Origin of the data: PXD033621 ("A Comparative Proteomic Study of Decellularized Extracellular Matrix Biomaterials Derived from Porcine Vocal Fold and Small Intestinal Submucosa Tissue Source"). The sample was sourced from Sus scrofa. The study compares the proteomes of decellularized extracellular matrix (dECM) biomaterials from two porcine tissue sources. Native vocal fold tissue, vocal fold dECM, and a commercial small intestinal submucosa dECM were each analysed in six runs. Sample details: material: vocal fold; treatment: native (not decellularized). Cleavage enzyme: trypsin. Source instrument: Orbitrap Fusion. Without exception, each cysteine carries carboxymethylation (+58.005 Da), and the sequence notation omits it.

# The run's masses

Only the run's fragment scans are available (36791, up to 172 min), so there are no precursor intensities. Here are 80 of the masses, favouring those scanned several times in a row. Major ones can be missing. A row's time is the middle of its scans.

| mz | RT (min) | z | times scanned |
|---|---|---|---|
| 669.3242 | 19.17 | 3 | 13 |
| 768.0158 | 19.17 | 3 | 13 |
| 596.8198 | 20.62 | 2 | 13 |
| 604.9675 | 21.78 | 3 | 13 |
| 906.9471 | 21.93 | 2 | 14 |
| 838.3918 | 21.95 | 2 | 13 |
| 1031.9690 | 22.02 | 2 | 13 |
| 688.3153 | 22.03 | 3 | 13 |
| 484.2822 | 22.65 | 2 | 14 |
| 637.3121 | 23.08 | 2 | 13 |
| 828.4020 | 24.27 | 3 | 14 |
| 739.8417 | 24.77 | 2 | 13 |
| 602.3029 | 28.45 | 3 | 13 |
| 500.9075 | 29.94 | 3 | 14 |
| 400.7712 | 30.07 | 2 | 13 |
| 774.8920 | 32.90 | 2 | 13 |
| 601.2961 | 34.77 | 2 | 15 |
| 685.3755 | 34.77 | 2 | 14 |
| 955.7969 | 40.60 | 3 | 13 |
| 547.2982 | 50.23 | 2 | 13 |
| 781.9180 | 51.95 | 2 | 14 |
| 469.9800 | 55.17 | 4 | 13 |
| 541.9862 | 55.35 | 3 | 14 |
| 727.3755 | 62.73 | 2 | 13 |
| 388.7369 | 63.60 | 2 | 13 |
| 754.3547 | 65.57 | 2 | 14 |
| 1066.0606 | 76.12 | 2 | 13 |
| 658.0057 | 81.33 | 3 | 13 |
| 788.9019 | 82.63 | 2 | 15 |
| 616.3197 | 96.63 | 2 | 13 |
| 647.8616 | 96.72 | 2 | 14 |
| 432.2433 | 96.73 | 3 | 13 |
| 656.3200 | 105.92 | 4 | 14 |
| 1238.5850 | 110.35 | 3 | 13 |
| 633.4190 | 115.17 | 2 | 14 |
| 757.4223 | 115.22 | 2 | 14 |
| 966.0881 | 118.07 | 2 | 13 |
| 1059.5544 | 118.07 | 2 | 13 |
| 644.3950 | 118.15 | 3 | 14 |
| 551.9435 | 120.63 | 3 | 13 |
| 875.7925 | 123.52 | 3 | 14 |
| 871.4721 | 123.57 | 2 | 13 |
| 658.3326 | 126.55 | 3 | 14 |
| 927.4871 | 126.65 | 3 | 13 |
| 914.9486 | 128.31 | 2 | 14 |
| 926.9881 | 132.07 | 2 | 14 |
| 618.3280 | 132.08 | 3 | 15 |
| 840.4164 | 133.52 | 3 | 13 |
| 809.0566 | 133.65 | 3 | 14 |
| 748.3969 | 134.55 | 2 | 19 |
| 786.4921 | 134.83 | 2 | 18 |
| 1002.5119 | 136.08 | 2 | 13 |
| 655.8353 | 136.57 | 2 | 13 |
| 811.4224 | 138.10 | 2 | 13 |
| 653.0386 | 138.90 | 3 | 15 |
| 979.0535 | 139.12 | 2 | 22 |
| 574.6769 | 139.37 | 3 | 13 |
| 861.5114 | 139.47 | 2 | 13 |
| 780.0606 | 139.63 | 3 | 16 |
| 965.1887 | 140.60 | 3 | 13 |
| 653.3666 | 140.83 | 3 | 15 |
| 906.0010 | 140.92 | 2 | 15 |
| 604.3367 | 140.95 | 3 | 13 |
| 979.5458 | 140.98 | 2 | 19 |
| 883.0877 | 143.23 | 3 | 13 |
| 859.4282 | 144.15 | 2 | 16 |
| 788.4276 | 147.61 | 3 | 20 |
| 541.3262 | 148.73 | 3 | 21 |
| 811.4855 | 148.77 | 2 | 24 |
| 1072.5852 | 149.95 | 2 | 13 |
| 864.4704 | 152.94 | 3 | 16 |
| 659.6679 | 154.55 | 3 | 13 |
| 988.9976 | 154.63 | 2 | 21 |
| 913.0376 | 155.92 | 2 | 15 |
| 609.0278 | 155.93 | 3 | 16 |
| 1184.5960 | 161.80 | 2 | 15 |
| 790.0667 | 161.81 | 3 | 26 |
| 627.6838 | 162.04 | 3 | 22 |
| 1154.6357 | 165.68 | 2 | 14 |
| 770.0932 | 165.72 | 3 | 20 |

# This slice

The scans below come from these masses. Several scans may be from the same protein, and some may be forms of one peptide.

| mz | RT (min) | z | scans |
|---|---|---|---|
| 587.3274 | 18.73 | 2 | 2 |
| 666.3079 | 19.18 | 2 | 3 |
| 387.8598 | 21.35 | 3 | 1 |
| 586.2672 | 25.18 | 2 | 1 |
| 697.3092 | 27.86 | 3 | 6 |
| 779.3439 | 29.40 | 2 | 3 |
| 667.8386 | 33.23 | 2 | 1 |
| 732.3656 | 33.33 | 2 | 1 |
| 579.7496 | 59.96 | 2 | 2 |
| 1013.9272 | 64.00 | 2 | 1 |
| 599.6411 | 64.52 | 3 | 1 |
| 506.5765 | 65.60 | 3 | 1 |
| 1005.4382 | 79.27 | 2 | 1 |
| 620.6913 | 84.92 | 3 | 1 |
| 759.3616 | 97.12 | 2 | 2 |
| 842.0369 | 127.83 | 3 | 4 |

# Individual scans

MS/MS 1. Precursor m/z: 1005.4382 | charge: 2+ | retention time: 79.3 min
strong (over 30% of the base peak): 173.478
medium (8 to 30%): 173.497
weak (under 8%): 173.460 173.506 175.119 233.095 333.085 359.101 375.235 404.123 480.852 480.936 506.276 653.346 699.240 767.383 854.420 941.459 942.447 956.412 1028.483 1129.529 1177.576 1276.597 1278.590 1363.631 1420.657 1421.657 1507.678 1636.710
Explained peaks: 175.119 = y1 +R | 375.235 = y3 +SI | 506.276 = y4 +M | 653.346 = y5 +F | 767.383 = y6 +N | 854.420 = y7 +S | 941.459 = y8 +S | 1028.483 = y9 +S | 1129.529 = y10 +T | 1276.597 = y11 +F | 1363.631 = y12 +S | 1420.657 = y13 +G | 1507.678 = y14 +S | 233.095 = a2 | 333.085 = int CNG | 404.123 = int CNGA | 1421.657 = y13 M+1
Proposed peptide: VCNGASGSFTSSSNFMSIR - 99%

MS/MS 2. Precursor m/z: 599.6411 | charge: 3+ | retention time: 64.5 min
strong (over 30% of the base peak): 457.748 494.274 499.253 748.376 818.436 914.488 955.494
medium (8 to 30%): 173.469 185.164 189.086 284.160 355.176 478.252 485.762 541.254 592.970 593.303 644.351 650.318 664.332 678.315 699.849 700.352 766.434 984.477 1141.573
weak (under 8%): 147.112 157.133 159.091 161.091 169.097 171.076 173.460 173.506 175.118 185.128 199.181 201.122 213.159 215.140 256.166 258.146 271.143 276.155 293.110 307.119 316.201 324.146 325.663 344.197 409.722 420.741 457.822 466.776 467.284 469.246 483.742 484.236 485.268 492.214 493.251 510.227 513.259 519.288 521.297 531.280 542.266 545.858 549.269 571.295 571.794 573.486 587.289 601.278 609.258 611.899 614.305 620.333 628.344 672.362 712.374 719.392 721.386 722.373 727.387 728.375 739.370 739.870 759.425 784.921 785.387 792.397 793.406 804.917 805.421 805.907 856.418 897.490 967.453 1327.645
Explained peaks: 175.118 = y1 +R | 519.288 = y5 | 620.333 = y6 +T | 721.386 = y7 +T | 818.436 = y8 +P | 409.722 = y8++ | 955.494 = y9 +H | 478.252 = y9++ | 1141.573 = y10 +W | 571.295 = y10++ | 1327.645 = y11 +W | 664.332 = y11++ | 699.849 = y12++ +A | 748.376 = y13++ +P | 499.253 = y13+++ | 804.917 = y14++ +I | 189.086 = b2 +ST | 469.246 = y9-H2O++ | 739.370 = y13-H2O++ | 739.870 = y13-NH3++ | 171.076 = b2-H2O | 284.160 = b3-H2O | 161.091 = a2 | 355.176 = int PAW | 510.227 = int WWH | 541.254 = int PAWW | 678.315 = int PAWWH | 159.091 = Imm-W | 700.352 = y12++ M+1 | 805.421 = y14++ M+1
Proposed peptide: STIPAWWHPTTTTAAR - 99%

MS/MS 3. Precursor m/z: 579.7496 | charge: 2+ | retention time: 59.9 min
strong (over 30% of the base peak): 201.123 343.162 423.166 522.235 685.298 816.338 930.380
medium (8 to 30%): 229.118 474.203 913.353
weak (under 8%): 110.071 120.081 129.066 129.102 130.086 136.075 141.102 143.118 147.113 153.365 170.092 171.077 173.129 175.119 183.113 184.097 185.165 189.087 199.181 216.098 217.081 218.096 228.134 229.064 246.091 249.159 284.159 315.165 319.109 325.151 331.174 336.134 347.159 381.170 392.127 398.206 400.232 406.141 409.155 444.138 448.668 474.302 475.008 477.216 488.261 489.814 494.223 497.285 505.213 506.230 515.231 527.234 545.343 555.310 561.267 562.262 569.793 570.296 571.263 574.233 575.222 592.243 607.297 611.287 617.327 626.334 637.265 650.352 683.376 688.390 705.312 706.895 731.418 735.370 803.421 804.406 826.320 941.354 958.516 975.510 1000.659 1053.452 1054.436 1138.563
Explained peaks: 175.119 = y1 +R | 336.134 = y2 +C | 423.166 = y3 +S | 522.235 = y4 +V | 685.298 = y5 +Y | 816.338 = y6 +M | 930.380 = y7 +N | 229.118 = b2 +DL | 343.162 = b3 +N | 474.203 = b4 +M | 637.265 = b5 +Y | 319.109 = y2-NH3 | 406.141 = y3-NH3 | 505.213 = y4-NH3 | 913.353 = y7-NH3 | 325.151 = b3-H2O | 201.123 = a2 | 315.165 = a3 | 218.096 = int NM-CO | 228.134 = int LN | 246.091 = int NM | 409.155 = int NMY | 136.075 = Imm-Y
Proposed peptide: DLNMYVSCR - 99%

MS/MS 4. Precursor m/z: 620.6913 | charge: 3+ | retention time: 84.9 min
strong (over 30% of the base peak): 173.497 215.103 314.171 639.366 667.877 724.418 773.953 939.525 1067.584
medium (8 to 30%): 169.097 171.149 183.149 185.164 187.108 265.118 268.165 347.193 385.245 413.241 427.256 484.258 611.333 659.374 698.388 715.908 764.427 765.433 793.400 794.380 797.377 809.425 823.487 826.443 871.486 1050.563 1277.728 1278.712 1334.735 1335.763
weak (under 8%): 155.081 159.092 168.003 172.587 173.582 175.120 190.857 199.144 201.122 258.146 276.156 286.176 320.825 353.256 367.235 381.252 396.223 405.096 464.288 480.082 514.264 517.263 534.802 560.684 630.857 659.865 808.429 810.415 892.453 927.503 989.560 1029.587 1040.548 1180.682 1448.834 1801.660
Explained peaks: 276.156 = y2 +EK | 347.193 = y3 +A | 484.258 = y4 +H | 698.388 = y6 +TL | 826.443 = y7 +Q | 939.525 = y8 +L | 1067.584 = y9 +Q | 1180.682 = y10 +I | 1277.728 = y11 +P | 639.366 = y11++ | 1334.735 = y12 +G | 667.877 = y12++ | 724.418 = y13++ +L | 773.953 = y14++ +V | 823.487 = y15++ +V | 215.103 = b2 +VD | 314.171 = b3 +V | 413.241 = b4 +V | 258.146 = y2-H2O | 808.429 = y7-H2O | 809.425 = y7-NH3 | 1050.563 = y9-NH3 | 630.857 = y11-NH3++ | 715.908 = y13-NH3++ | 765.433 = y14-NH3++ | 187.108 = a2 | 286.176 = a3 | 385.245 = a4 | 155.081 = int GP | 171.149 = int VV-CO | 199.144 = int VV | 268.165 = int LGP | 367.235 = int VLGP | 381.252 = int LGPI | 396.223 = int GPIQ | 427.256 = int DVVL
Proposed peptide: VDVVLGPIQLQTLHAEK - 99%

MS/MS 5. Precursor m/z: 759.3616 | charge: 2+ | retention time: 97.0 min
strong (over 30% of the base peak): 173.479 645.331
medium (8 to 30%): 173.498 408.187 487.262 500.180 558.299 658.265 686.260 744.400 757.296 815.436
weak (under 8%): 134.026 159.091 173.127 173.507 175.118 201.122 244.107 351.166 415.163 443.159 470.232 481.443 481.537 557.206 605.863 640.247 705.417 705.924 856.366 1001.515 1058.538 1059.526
Explained peaks: 175.118 = y1 +R | 487.262 = y5 | 558.299 = y6 +A | 645.331 = y7 +S | 744.400 = y8 +V | 815.436 = y9 +A | 1001.515 = y10 +W | 1058.538 = y11 +G | 470.232 = y5-NH3 | 443.159 = b4-NH3 | 500.180 = b5-NH3 | 686.260 = b6-NH3 | 757.296 = b7-NH3 | 856.366 = b8-NH3 | 244.107 = int GW | 159.091 = Imm-W
Proposed peptide: QLGCGWAVSAPGSAR - 99%

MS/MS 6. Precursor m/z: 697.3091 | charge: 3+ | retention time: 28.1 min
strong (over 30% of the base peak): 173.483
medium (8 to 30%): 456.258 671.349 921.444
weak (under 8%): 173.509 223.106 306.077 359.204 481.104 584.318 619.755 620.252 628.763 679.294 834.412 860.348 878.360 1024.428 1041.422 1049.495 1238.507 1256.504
Explained peaks: 359.204 = y3 +SPR | 456.258 = y4 +P | 584.318 = y5 +Q | 671.349 = y6 +S | 834.412 = y7 +Y | 921.444 = y8 +S | 1049.495 = y9 +Q | 306.077 = b3 +SGC | 878.360 = b8 | 1041.422 = b9 +Y | 1256.504 = b11 +QS | 628.763 = b11++ | 860.348 = b8-H2O | 1238.507 = b11-H2O | 619.755 = b11-H2O++ | 620.252 = b11-NH3++
Proposed peptide: SGCVKDETYQSYSQPSPR - 99%

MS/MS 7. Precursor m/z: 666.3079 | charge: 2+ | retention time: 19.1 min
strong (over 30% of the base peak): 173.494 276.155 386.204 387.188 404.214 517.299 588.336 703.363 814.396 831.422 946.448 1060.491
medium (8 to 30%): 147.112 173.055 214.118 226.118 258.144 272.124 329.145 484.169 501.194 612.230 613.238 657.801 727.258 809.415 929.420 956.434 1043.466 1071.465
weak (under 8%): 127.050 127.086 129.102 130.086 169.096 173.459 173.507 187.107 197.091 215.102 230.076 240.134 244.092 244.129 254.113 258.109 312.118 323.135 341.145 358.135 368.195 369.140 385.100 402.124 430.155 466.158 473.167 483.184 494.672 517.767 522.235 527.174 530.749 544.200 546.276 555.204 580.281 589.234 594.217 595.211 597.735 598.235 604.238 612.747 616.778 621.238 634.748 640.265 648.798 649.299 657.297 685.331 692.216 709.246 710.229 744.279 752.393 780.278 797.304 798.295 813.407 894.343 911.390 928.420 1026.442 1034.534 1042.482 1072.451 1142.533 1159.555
Explained peaks: 147.112 = y1 +K | 276.155 = y2 +E | 404.214 = y3 +Q | 517.299 = y4 +I | 588.336 = y5 +A | 703.363 = y6 +D | 831.422 = y7 +Q | 946.448 = y8 +D | 1060.491 = y9 +N | 530.749 = y9++ | 1159.555 = y10 +V | 580.281 = y10++ | 173.055 = b2 +GD | 272.124 = b3 +V | 501.194 = b5 +ND | 744.279 = b7 +QD | 129.102 = y1-H2O | 130.086 = y1-NH3 | 258.144 = y2-H2O | 386.204 = y3-H2O | 387.188 = y3-NH3 | 813.407 = y7-H2O | 814.396 = y7-NH3 | 929.420 = y8-NH3 | 1042.482 = y9-H2O | 1043.466 = y9-NH3 | 522.235 = y9-NH3++ | 1142.533 = y10-NH3 | 254.113 = b3-H2O | 369.140 = b4-NH3 | 483.184 = b5-H2O | 484.169 = b5-NH3 | 612.230 = b6-NH3 | 727.258 = b7-NH3 | 797.304 = b8-H2O | 798.295 = b8-NH3 | 244.129 = a3 | 657.297 = precursor-H2O++ | 657.801 = precursor-NH3++ | 187.107 = int DV-CO | 214.118 = int VN | 215.102 = int DV | 230.076 = int ND | 244.092 = int DQ | 258.109 = int QE | 329.145 = int DVN | 358.135 = int NDQ | 430.155 = int DQDA
Proposed peptide: GDVNDQDAIQEK - 99%

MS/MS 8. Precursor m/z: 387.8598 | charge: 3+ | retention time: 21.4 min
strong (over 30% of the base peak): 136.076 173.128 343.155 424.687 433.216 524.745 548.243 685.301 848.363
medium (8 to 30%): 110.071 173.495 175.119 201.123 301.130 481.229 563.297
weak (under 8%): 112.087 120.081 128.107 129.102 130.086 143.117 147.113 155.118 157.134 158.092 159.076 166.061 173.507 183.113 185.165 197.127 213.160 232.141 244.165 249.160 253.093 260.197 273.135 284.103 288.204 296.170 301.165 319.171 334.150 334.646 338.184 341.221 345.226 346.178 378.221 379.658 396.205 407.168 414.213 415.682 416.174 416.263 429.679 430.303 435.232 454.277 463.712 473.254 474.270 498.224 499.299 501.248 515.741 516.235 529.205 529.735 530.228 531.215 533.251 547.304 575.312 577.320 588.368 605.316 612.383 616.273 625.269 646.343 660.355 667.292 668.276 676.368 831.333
Explained peaks: 175.119 = y1 +R | 232.141 = y2 +G | 319.171 = y3 +S | 433.216 = y4 +N | 548.243 = y5 +D | 685.301 = y6 +H | 343.155 = y6++ | 848.363 = y7 +Y | 424.687 = y7++ | 481.229 = y8++ +L | 524.745 = y9++ +S | 201.123 = b2 +IS | 158.092 = y1-NH3 | 301.165 = y3-H2O | 530.228 = y5-H2O | 531.215 = y5-NH3 | 667.292 = y6-H2O | 668.276 = y6-NH3 | 334.150 = y6-H2O++ | 831.333 = y7-NH3 | 415.682 = y7-H2O++ | 416.174 = y7-NH3++ | 515.741 = y9-H2O++ | 516.235 = y9-NH3++ | 183.113 = b2-H2O | 173.128 = a2 | 253.093 = int HD | 273.135 = int YH-CO | 301.130 = int YH | 414.213 = int LYH | 501.248 = int SLYH | 110.071 = Imm-H | 112.087 = Imm-R-NH3 | 136.076 = Imm-Y
Proposed peptide: ISLYHDNSGR - 99%

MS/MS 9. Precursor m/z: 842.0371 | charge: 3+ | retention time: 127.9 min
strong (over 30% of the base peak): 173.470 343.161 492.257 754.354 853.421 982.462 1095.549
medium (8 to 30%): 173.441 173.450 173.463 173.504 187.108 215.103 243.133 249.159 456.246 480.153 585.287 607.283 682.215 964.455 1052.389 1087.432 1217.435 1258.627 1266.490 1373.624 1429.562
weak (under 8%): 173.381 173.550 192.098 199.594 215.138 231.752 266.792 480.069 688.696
Explained peaks: 492.257 = y4 | 607.283 = y5 +D | 754.354 = y6 +F | 853.421 = y7 +V | 982.462 = y8 +E | 1095.549 = y9 +I | 1373.624 = y11 +DY | 215.103 = b2 +DV | 343.161 = b3 +Q | 456.246 = b4 +L | 585.287 = b5 +E | 1266.490 = b11 | 1429.562 = b12 +Y | 964.455 = y8-H2O | 187.108 = a2 | 215.138 = int LE-CO | 243.133 = int LE | 480.153 = int GCNF
Proposed peptide: DVQLESGCNFDYIEVFDGPYR - 99%

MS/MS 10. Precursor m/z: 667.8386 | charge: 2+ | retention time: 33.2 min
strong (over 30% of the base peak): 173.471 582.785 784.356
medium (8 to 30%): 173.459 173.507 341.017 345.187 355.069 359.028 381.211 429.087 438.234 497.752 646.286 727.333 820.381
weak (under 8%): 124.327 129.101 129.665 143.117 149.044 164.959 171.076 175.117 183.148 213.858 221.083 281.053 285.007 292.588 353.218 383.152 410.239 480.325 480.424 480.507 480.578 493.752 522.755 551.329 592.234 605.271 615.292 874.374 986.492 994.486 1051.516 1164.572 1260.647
Explained peaks: 175.117 = y1 +R | 345.187 = y3 +P[Oxidation]G | 727.333 = y7 | 784.356 = y8 +G | 994.486 = y10 +PI | 497.752 = y10++ | 1051.516 = y11 +G | 1164.572 = y12 +P[Oxidation] | 582.785 = y12++ | 438.234 = b5 | 143.117 = a2 | 410.239 = a5 | 381.211 = int LP[Oxidation]GP | 383.152 = int PP[Oxidation]GD
Proposed peptide: GLP[Oxidation]GPIGPP[Oxidation]GDP[Oxidation]GR - 70%; else GLP[Oxidation]GPIGP[Oxidation]PGDP[Oxidation]GR - 5%; else something unlisted - 25%

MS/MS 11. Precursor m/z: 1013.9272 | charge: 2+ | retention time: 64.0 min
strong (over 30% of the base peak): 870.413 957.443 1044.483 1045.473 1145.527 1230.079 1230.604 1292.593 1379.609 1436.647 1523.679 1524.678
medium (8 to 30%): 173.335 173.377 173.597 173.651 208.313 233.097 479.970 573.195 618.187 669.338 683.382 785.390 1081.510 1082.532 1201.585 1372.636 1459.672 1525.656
Explained peaks: 669.338 = y5 | 870.413 = y7 +SN | 957.443 = y8 +S | 1044.483 = y9 +S | 1145.527 = y10 +T | 1292.593 = y11 +F | 1436.647 = y13 +GS | 1523.679 = y14 +S | 1459.672 = y14-CH4SO | 573.195 = b6-H2O | 233.097 = a2 | 1524.678 = y14 M+1
Proposed peptide: VCN[Deamidated]GASGSFTSSSNFM[Oxidation]SIR - 90%

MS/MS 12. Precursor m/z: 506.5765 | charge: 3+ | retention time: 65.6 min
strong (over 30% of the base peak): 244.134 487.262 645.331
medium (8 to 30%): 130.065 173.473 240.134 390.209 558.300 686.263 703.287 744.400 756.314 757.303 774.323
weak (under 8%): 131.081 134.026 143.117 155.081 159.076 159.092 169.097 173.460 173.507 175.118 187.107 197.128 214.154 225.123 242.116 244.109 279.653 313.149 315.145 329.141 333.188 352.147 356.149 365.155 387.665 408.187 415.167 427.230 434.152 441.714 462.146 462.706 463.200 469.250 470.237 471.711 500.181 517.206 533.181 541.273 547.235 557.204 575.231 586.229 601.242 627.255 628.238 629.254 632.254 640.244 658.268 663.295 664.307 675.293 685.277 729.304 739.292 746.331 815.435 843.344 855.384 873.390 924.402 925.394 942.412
The same neutral mass as scan 5, in a different charge state, but 31 min earlier. The peaks in common include that scan's y1, y5, y6, y7, y8 and y9.
Explained peaks: 175.118 = y1 +R | 333.188 = y3 +SA | 390.209 = y4 +G | 487.262 = y5 +P | 244.134 = y5++ | 558.300 = y6 +A | 279.653 = y6++ | 645.331 = y7 +S | 744.400 = y8 +V | 815.435 = y9 +A | 517.206 = b5 | 703.287 = b6 +W | 774.323 = b7 +A | 873.390 = b8 +V | 469.250 = y5-H2O | 470.237 = y5-NH3 | 541.273 = y6-NH3 | 225.123 = b2-NH3 | 500.181 = b5-NH3 | 685.277 = b6-H2O | 686.263 = b6-NH3 | 756.314 = b7-H2O | 757.303 = b7-NH3 | 855.384 = b8-H2O | 942.412 = b9-H2O | 214.154 = a2 | 675.293 = a6 | 746.331 = a7 | 131.081 = int SA-CO | 155.081 = int PG | 159.076 = int SA | 169.097 = int AP | 187.107 = int VS | 244.109 = int GW | 313.149 = int SAPG | 315.145 = int GWA | 462.146 = int GCGW | 159.092 = Imm-W
Proposed peptide: QLGCGWAVSAPGSAR - 99%

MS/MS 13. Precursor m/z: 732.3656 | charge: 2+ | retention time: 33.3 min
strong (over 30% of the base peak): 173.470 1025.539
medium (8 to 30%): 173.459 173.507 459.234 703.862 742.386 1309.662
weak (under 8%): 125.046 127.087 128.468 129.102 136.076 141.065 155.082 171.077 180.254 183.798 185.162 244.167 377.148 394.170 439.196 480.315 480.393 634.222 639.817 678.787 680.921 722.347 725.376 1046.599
Explained peaks: 459.234 = y4 | 742.386 = y7 +P[Oxidation]GL | 1025.539 = y10 +P[Oxidation]GL | 1309.662 = y13 +P[Oxidation]GN | 703.862 = y14++ +P | 155.082 = b2 +GP | 439.196 = b5 +P[Oxidation]GN | 722.347 = b8 +P[Oxidation]GL | 127.087 = a2
Proposed peptide: GPP[Oxidation]GNP[Oxidation]GLP[Oxidation]GLP[Oxidation]GNR - 40%; else something unlisted - 60%

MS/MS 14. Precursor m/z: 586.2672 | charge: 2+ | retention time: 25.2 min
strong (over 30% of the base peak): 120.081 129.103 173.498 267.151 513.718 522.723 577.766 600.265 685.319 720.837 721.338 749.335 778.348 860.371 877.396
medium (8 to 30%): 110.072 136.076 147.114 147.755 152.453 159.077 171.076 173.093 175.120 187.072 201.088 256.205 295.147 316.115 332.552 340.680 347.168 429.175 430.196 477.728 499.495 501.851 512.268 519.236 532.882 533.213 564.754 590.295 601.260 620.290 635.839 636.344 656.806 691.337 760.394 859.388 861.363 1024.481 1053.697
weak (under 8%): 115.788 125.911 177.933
Explained peaks: 147.114 = y1 +K | 620.290 = y5 | 749.335 = y6 +E | 877.396 = y7 +Q | 295.147 = b2 +FF | 129.103 = y1-H2O | 859.388 = y7-H2O | 860.371 = y7-NH3 | 430.196 = y7-H2O++ | 267.151 = a2 | 120.081 = Imm-F
Proposed peptide: FFQEENTEK - 85%; else something unlisted - 15%

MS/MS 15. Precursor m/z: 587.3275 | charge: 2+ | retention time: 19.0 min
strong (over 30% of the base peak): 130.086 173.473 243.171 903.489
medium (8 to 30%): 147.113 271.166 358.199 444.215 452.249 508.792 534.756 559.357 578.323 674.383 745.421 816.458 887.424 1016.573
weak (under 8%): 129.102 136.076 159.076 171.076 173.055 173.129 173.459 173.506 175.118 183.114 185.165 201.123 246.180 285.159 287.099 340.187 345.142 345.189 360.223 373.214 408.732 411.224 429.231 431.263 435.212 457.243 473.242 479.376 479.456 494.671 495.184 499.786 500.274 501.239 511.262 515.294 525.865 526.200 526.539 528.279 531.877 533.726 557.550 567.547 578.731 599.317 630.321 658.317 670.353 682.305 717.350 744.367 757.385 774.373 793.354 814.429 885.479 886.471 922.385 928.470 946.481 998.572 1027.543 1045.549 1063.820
Explained peaks: 147.113 = y1 +K | 360.223 = y4 +GVG | 431.263 = y5 +A | 559.357 = y6 +K | 946.481 = y9 +EEE | 1045.549 = y10 +V | 814.429 = b7 | 1027.543 = b10 +GVG | 129.102 = y1-H2O | 130.086 = y1-NH3 | 928.470 = y9-H2O | 340.187 = b3-NH3 | 578.323 = precursor-H2O++
Proposed peptide: KVEEEKAGVGK - 70%; else something unlisted - 30%

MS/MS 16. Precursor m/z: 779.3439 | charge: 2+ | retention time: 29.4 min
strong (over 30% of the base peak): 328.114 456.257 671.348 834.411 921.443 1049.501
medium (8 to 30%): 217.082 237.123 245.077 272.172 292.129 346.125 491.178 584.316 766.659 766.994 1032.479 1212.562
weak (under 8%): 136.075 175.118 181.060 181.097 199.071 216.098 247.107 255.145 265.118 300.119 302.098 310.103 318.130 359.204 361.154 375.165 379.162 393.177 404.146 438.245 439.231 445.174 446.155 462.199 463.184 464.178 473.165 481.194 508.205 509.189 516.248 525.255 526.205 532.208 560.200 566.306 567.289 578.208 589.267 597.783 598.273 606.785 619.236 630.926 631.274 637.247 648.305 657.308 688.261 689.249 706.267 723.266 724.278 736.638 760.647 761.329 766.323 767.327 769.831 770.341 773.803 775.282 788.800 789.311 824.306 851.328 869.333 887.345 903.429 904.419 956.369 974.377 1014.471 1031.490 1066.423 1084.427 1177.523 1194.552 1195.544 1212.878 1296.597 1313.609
Compared with scan 6, the neutral mass is about 532.23 Da lighter. Recurring here: that scan's y3, y4, y5, y6, y7, y8 and y9. Moved by the same mass: scan 6's b8 to 346.125 (b3 here), b9 to 509.189 (b4 here), b11 to 724.278 (b6 here).
Explained peaks: 175.118 = y1 +R | 272.172 = y2 +P | 359.204 = y3 +S | 456.257 = y4 +P | 584.316 = y5 +Q | 671.348 = y6 +S | 834.411 = y7 +Y | 921.443 = y8 +S | 1049.501 = y9 +Q | 525.255 = y9++ | 1212.562 = y10 +Y | 606.785 = y10++ | 1313.609 = y11 +T | 657.308 = y11++ | 245.077 = b2 +DE | 346.125 = b3 +T | 509.189 = b4 +Y | 637.247 = b5 +Q | 724.278 = b6 +S | 887.345 = b7 +Y | 974.377 = b8 +S | 255.145 = y2-NH3 | 438.245 = y4-H2O | 439.231 = y4-NH3 | 566.306 = y5-H2O | 567.289 = y5-NH3 | 903.429 = y8-H2O | 904.419 = y8-NH3 | 1031.490 = y9-H2O | 1032.479 = y9-NH3 | 516.248 = y9-H2O++ | 1194.552 = y10-H2O | 1195.544 = y10-NH3 | 597.783 = y10-H2O++ | 598.273 = y10-NH3++ | 1296.597 = y11-NH3 | 648.305 = y11-H2O++ | 328.114 = b3-H2O | 491.178 = b4-H2O | 619.236 = b5-H2O | 706.267 = b6-H2O | 869.333 = b7-H2O | 956.369 = b8-H2O | 1084.427 = b9-H2O | 217.082 = a2 | 318.130 = a3 | 481.194 = a4 | 770.341 = precursor-H2O++ | 216.098 = int QS | 237.123 = int TY-CO | 247.107 = int TY-H2O | 265.118 = int TY | 292.129 = int YQ | 361.154 = int YQS-H2O | 375.165 = int TYQ-H2O | 379.162 = int YQS | 393.177 = int TYQ | 136.075 = Imm-Y
Proposed peptide: DETYQSYSQPSPR - 99%

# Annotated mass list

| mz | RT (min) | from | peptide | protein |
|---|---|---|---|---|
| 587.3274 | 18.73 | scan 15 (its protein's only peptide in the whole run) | KVEEEKAGVGK (uncertain) | SLC4A5, if the peptide is right (rests on one peptide) |
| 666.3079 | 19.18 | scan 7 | GDVNDQDAIQEK | MYOT |
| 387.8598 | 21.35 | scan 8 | ISLYHDNSGR | MYOT |
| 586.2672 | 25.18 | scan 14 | FFQEENTEK | PSMD12 |
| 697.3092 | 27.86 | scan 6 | SGCVKDETYQSYSQPSPR | DMBT1 |
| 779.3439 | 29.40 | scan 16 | DETYQSYSQPSPR | DMBT1 |
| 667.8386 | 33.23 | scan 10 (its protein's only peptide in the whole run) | GLP[Oxidation]GPIGPP[Oxidation]GDP[Oxidation]GR (uncertain) | COL4A5, if the peptide is right (rests on one peptide) |
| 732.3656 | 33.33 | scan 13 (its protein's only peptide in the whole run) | GPP[Oxidation]GNP[Oxidation]GLP[Oxidation]GLP[Oxidation]GNR (only a guess) | COL4A5, if the peptide is right (rests on one peptide) |
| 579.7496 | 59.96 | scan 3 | DLNMYVSCR | DMBT1 |
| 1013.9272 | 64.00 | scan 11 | VCN[Deamidated]GASGSFTSSSNFM[Oxidation]SIR | DMBT1 |
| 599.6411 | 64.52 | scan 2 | STIPAWWHPTTTTAAR | DMBT1 |
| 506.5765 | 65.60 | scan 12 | QLGCGWAVSAPGSAR | DMBT1 |
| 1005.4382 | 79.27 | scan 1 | VCNGASGSFTSSSNFMSIR | DMBT1 |
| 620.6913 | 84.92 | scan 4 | VDVVLGPIQLQTLHAEK | DMBT1 |
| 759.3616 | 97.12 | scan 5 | QLGCGWAVSAPGSAR | DMBT1 |
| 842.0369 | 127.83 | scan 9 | DVQLESGCNFDYIEVFDGPYR | DMBT1 |

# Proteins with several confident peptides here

- Scans 1, 2, 3, 4, 5, 6, 9, 11, 12 and 16: 8 peptides of Scavenger receptor cysteine-rich domain-containing protein DMBT1 (DMBT1, Q4A3R3). These scans cover residues 124-138, 210-225, 796-816, 824-842, 955-963, 1058-1075 and 1130-1146 of its 1204 residues.
- Scans 7 and 8: 2 peptides of Myotilin (MYOT, A0A8D1LJR6). These scans cover residues 373-384 and 534-543 of its 636 residues.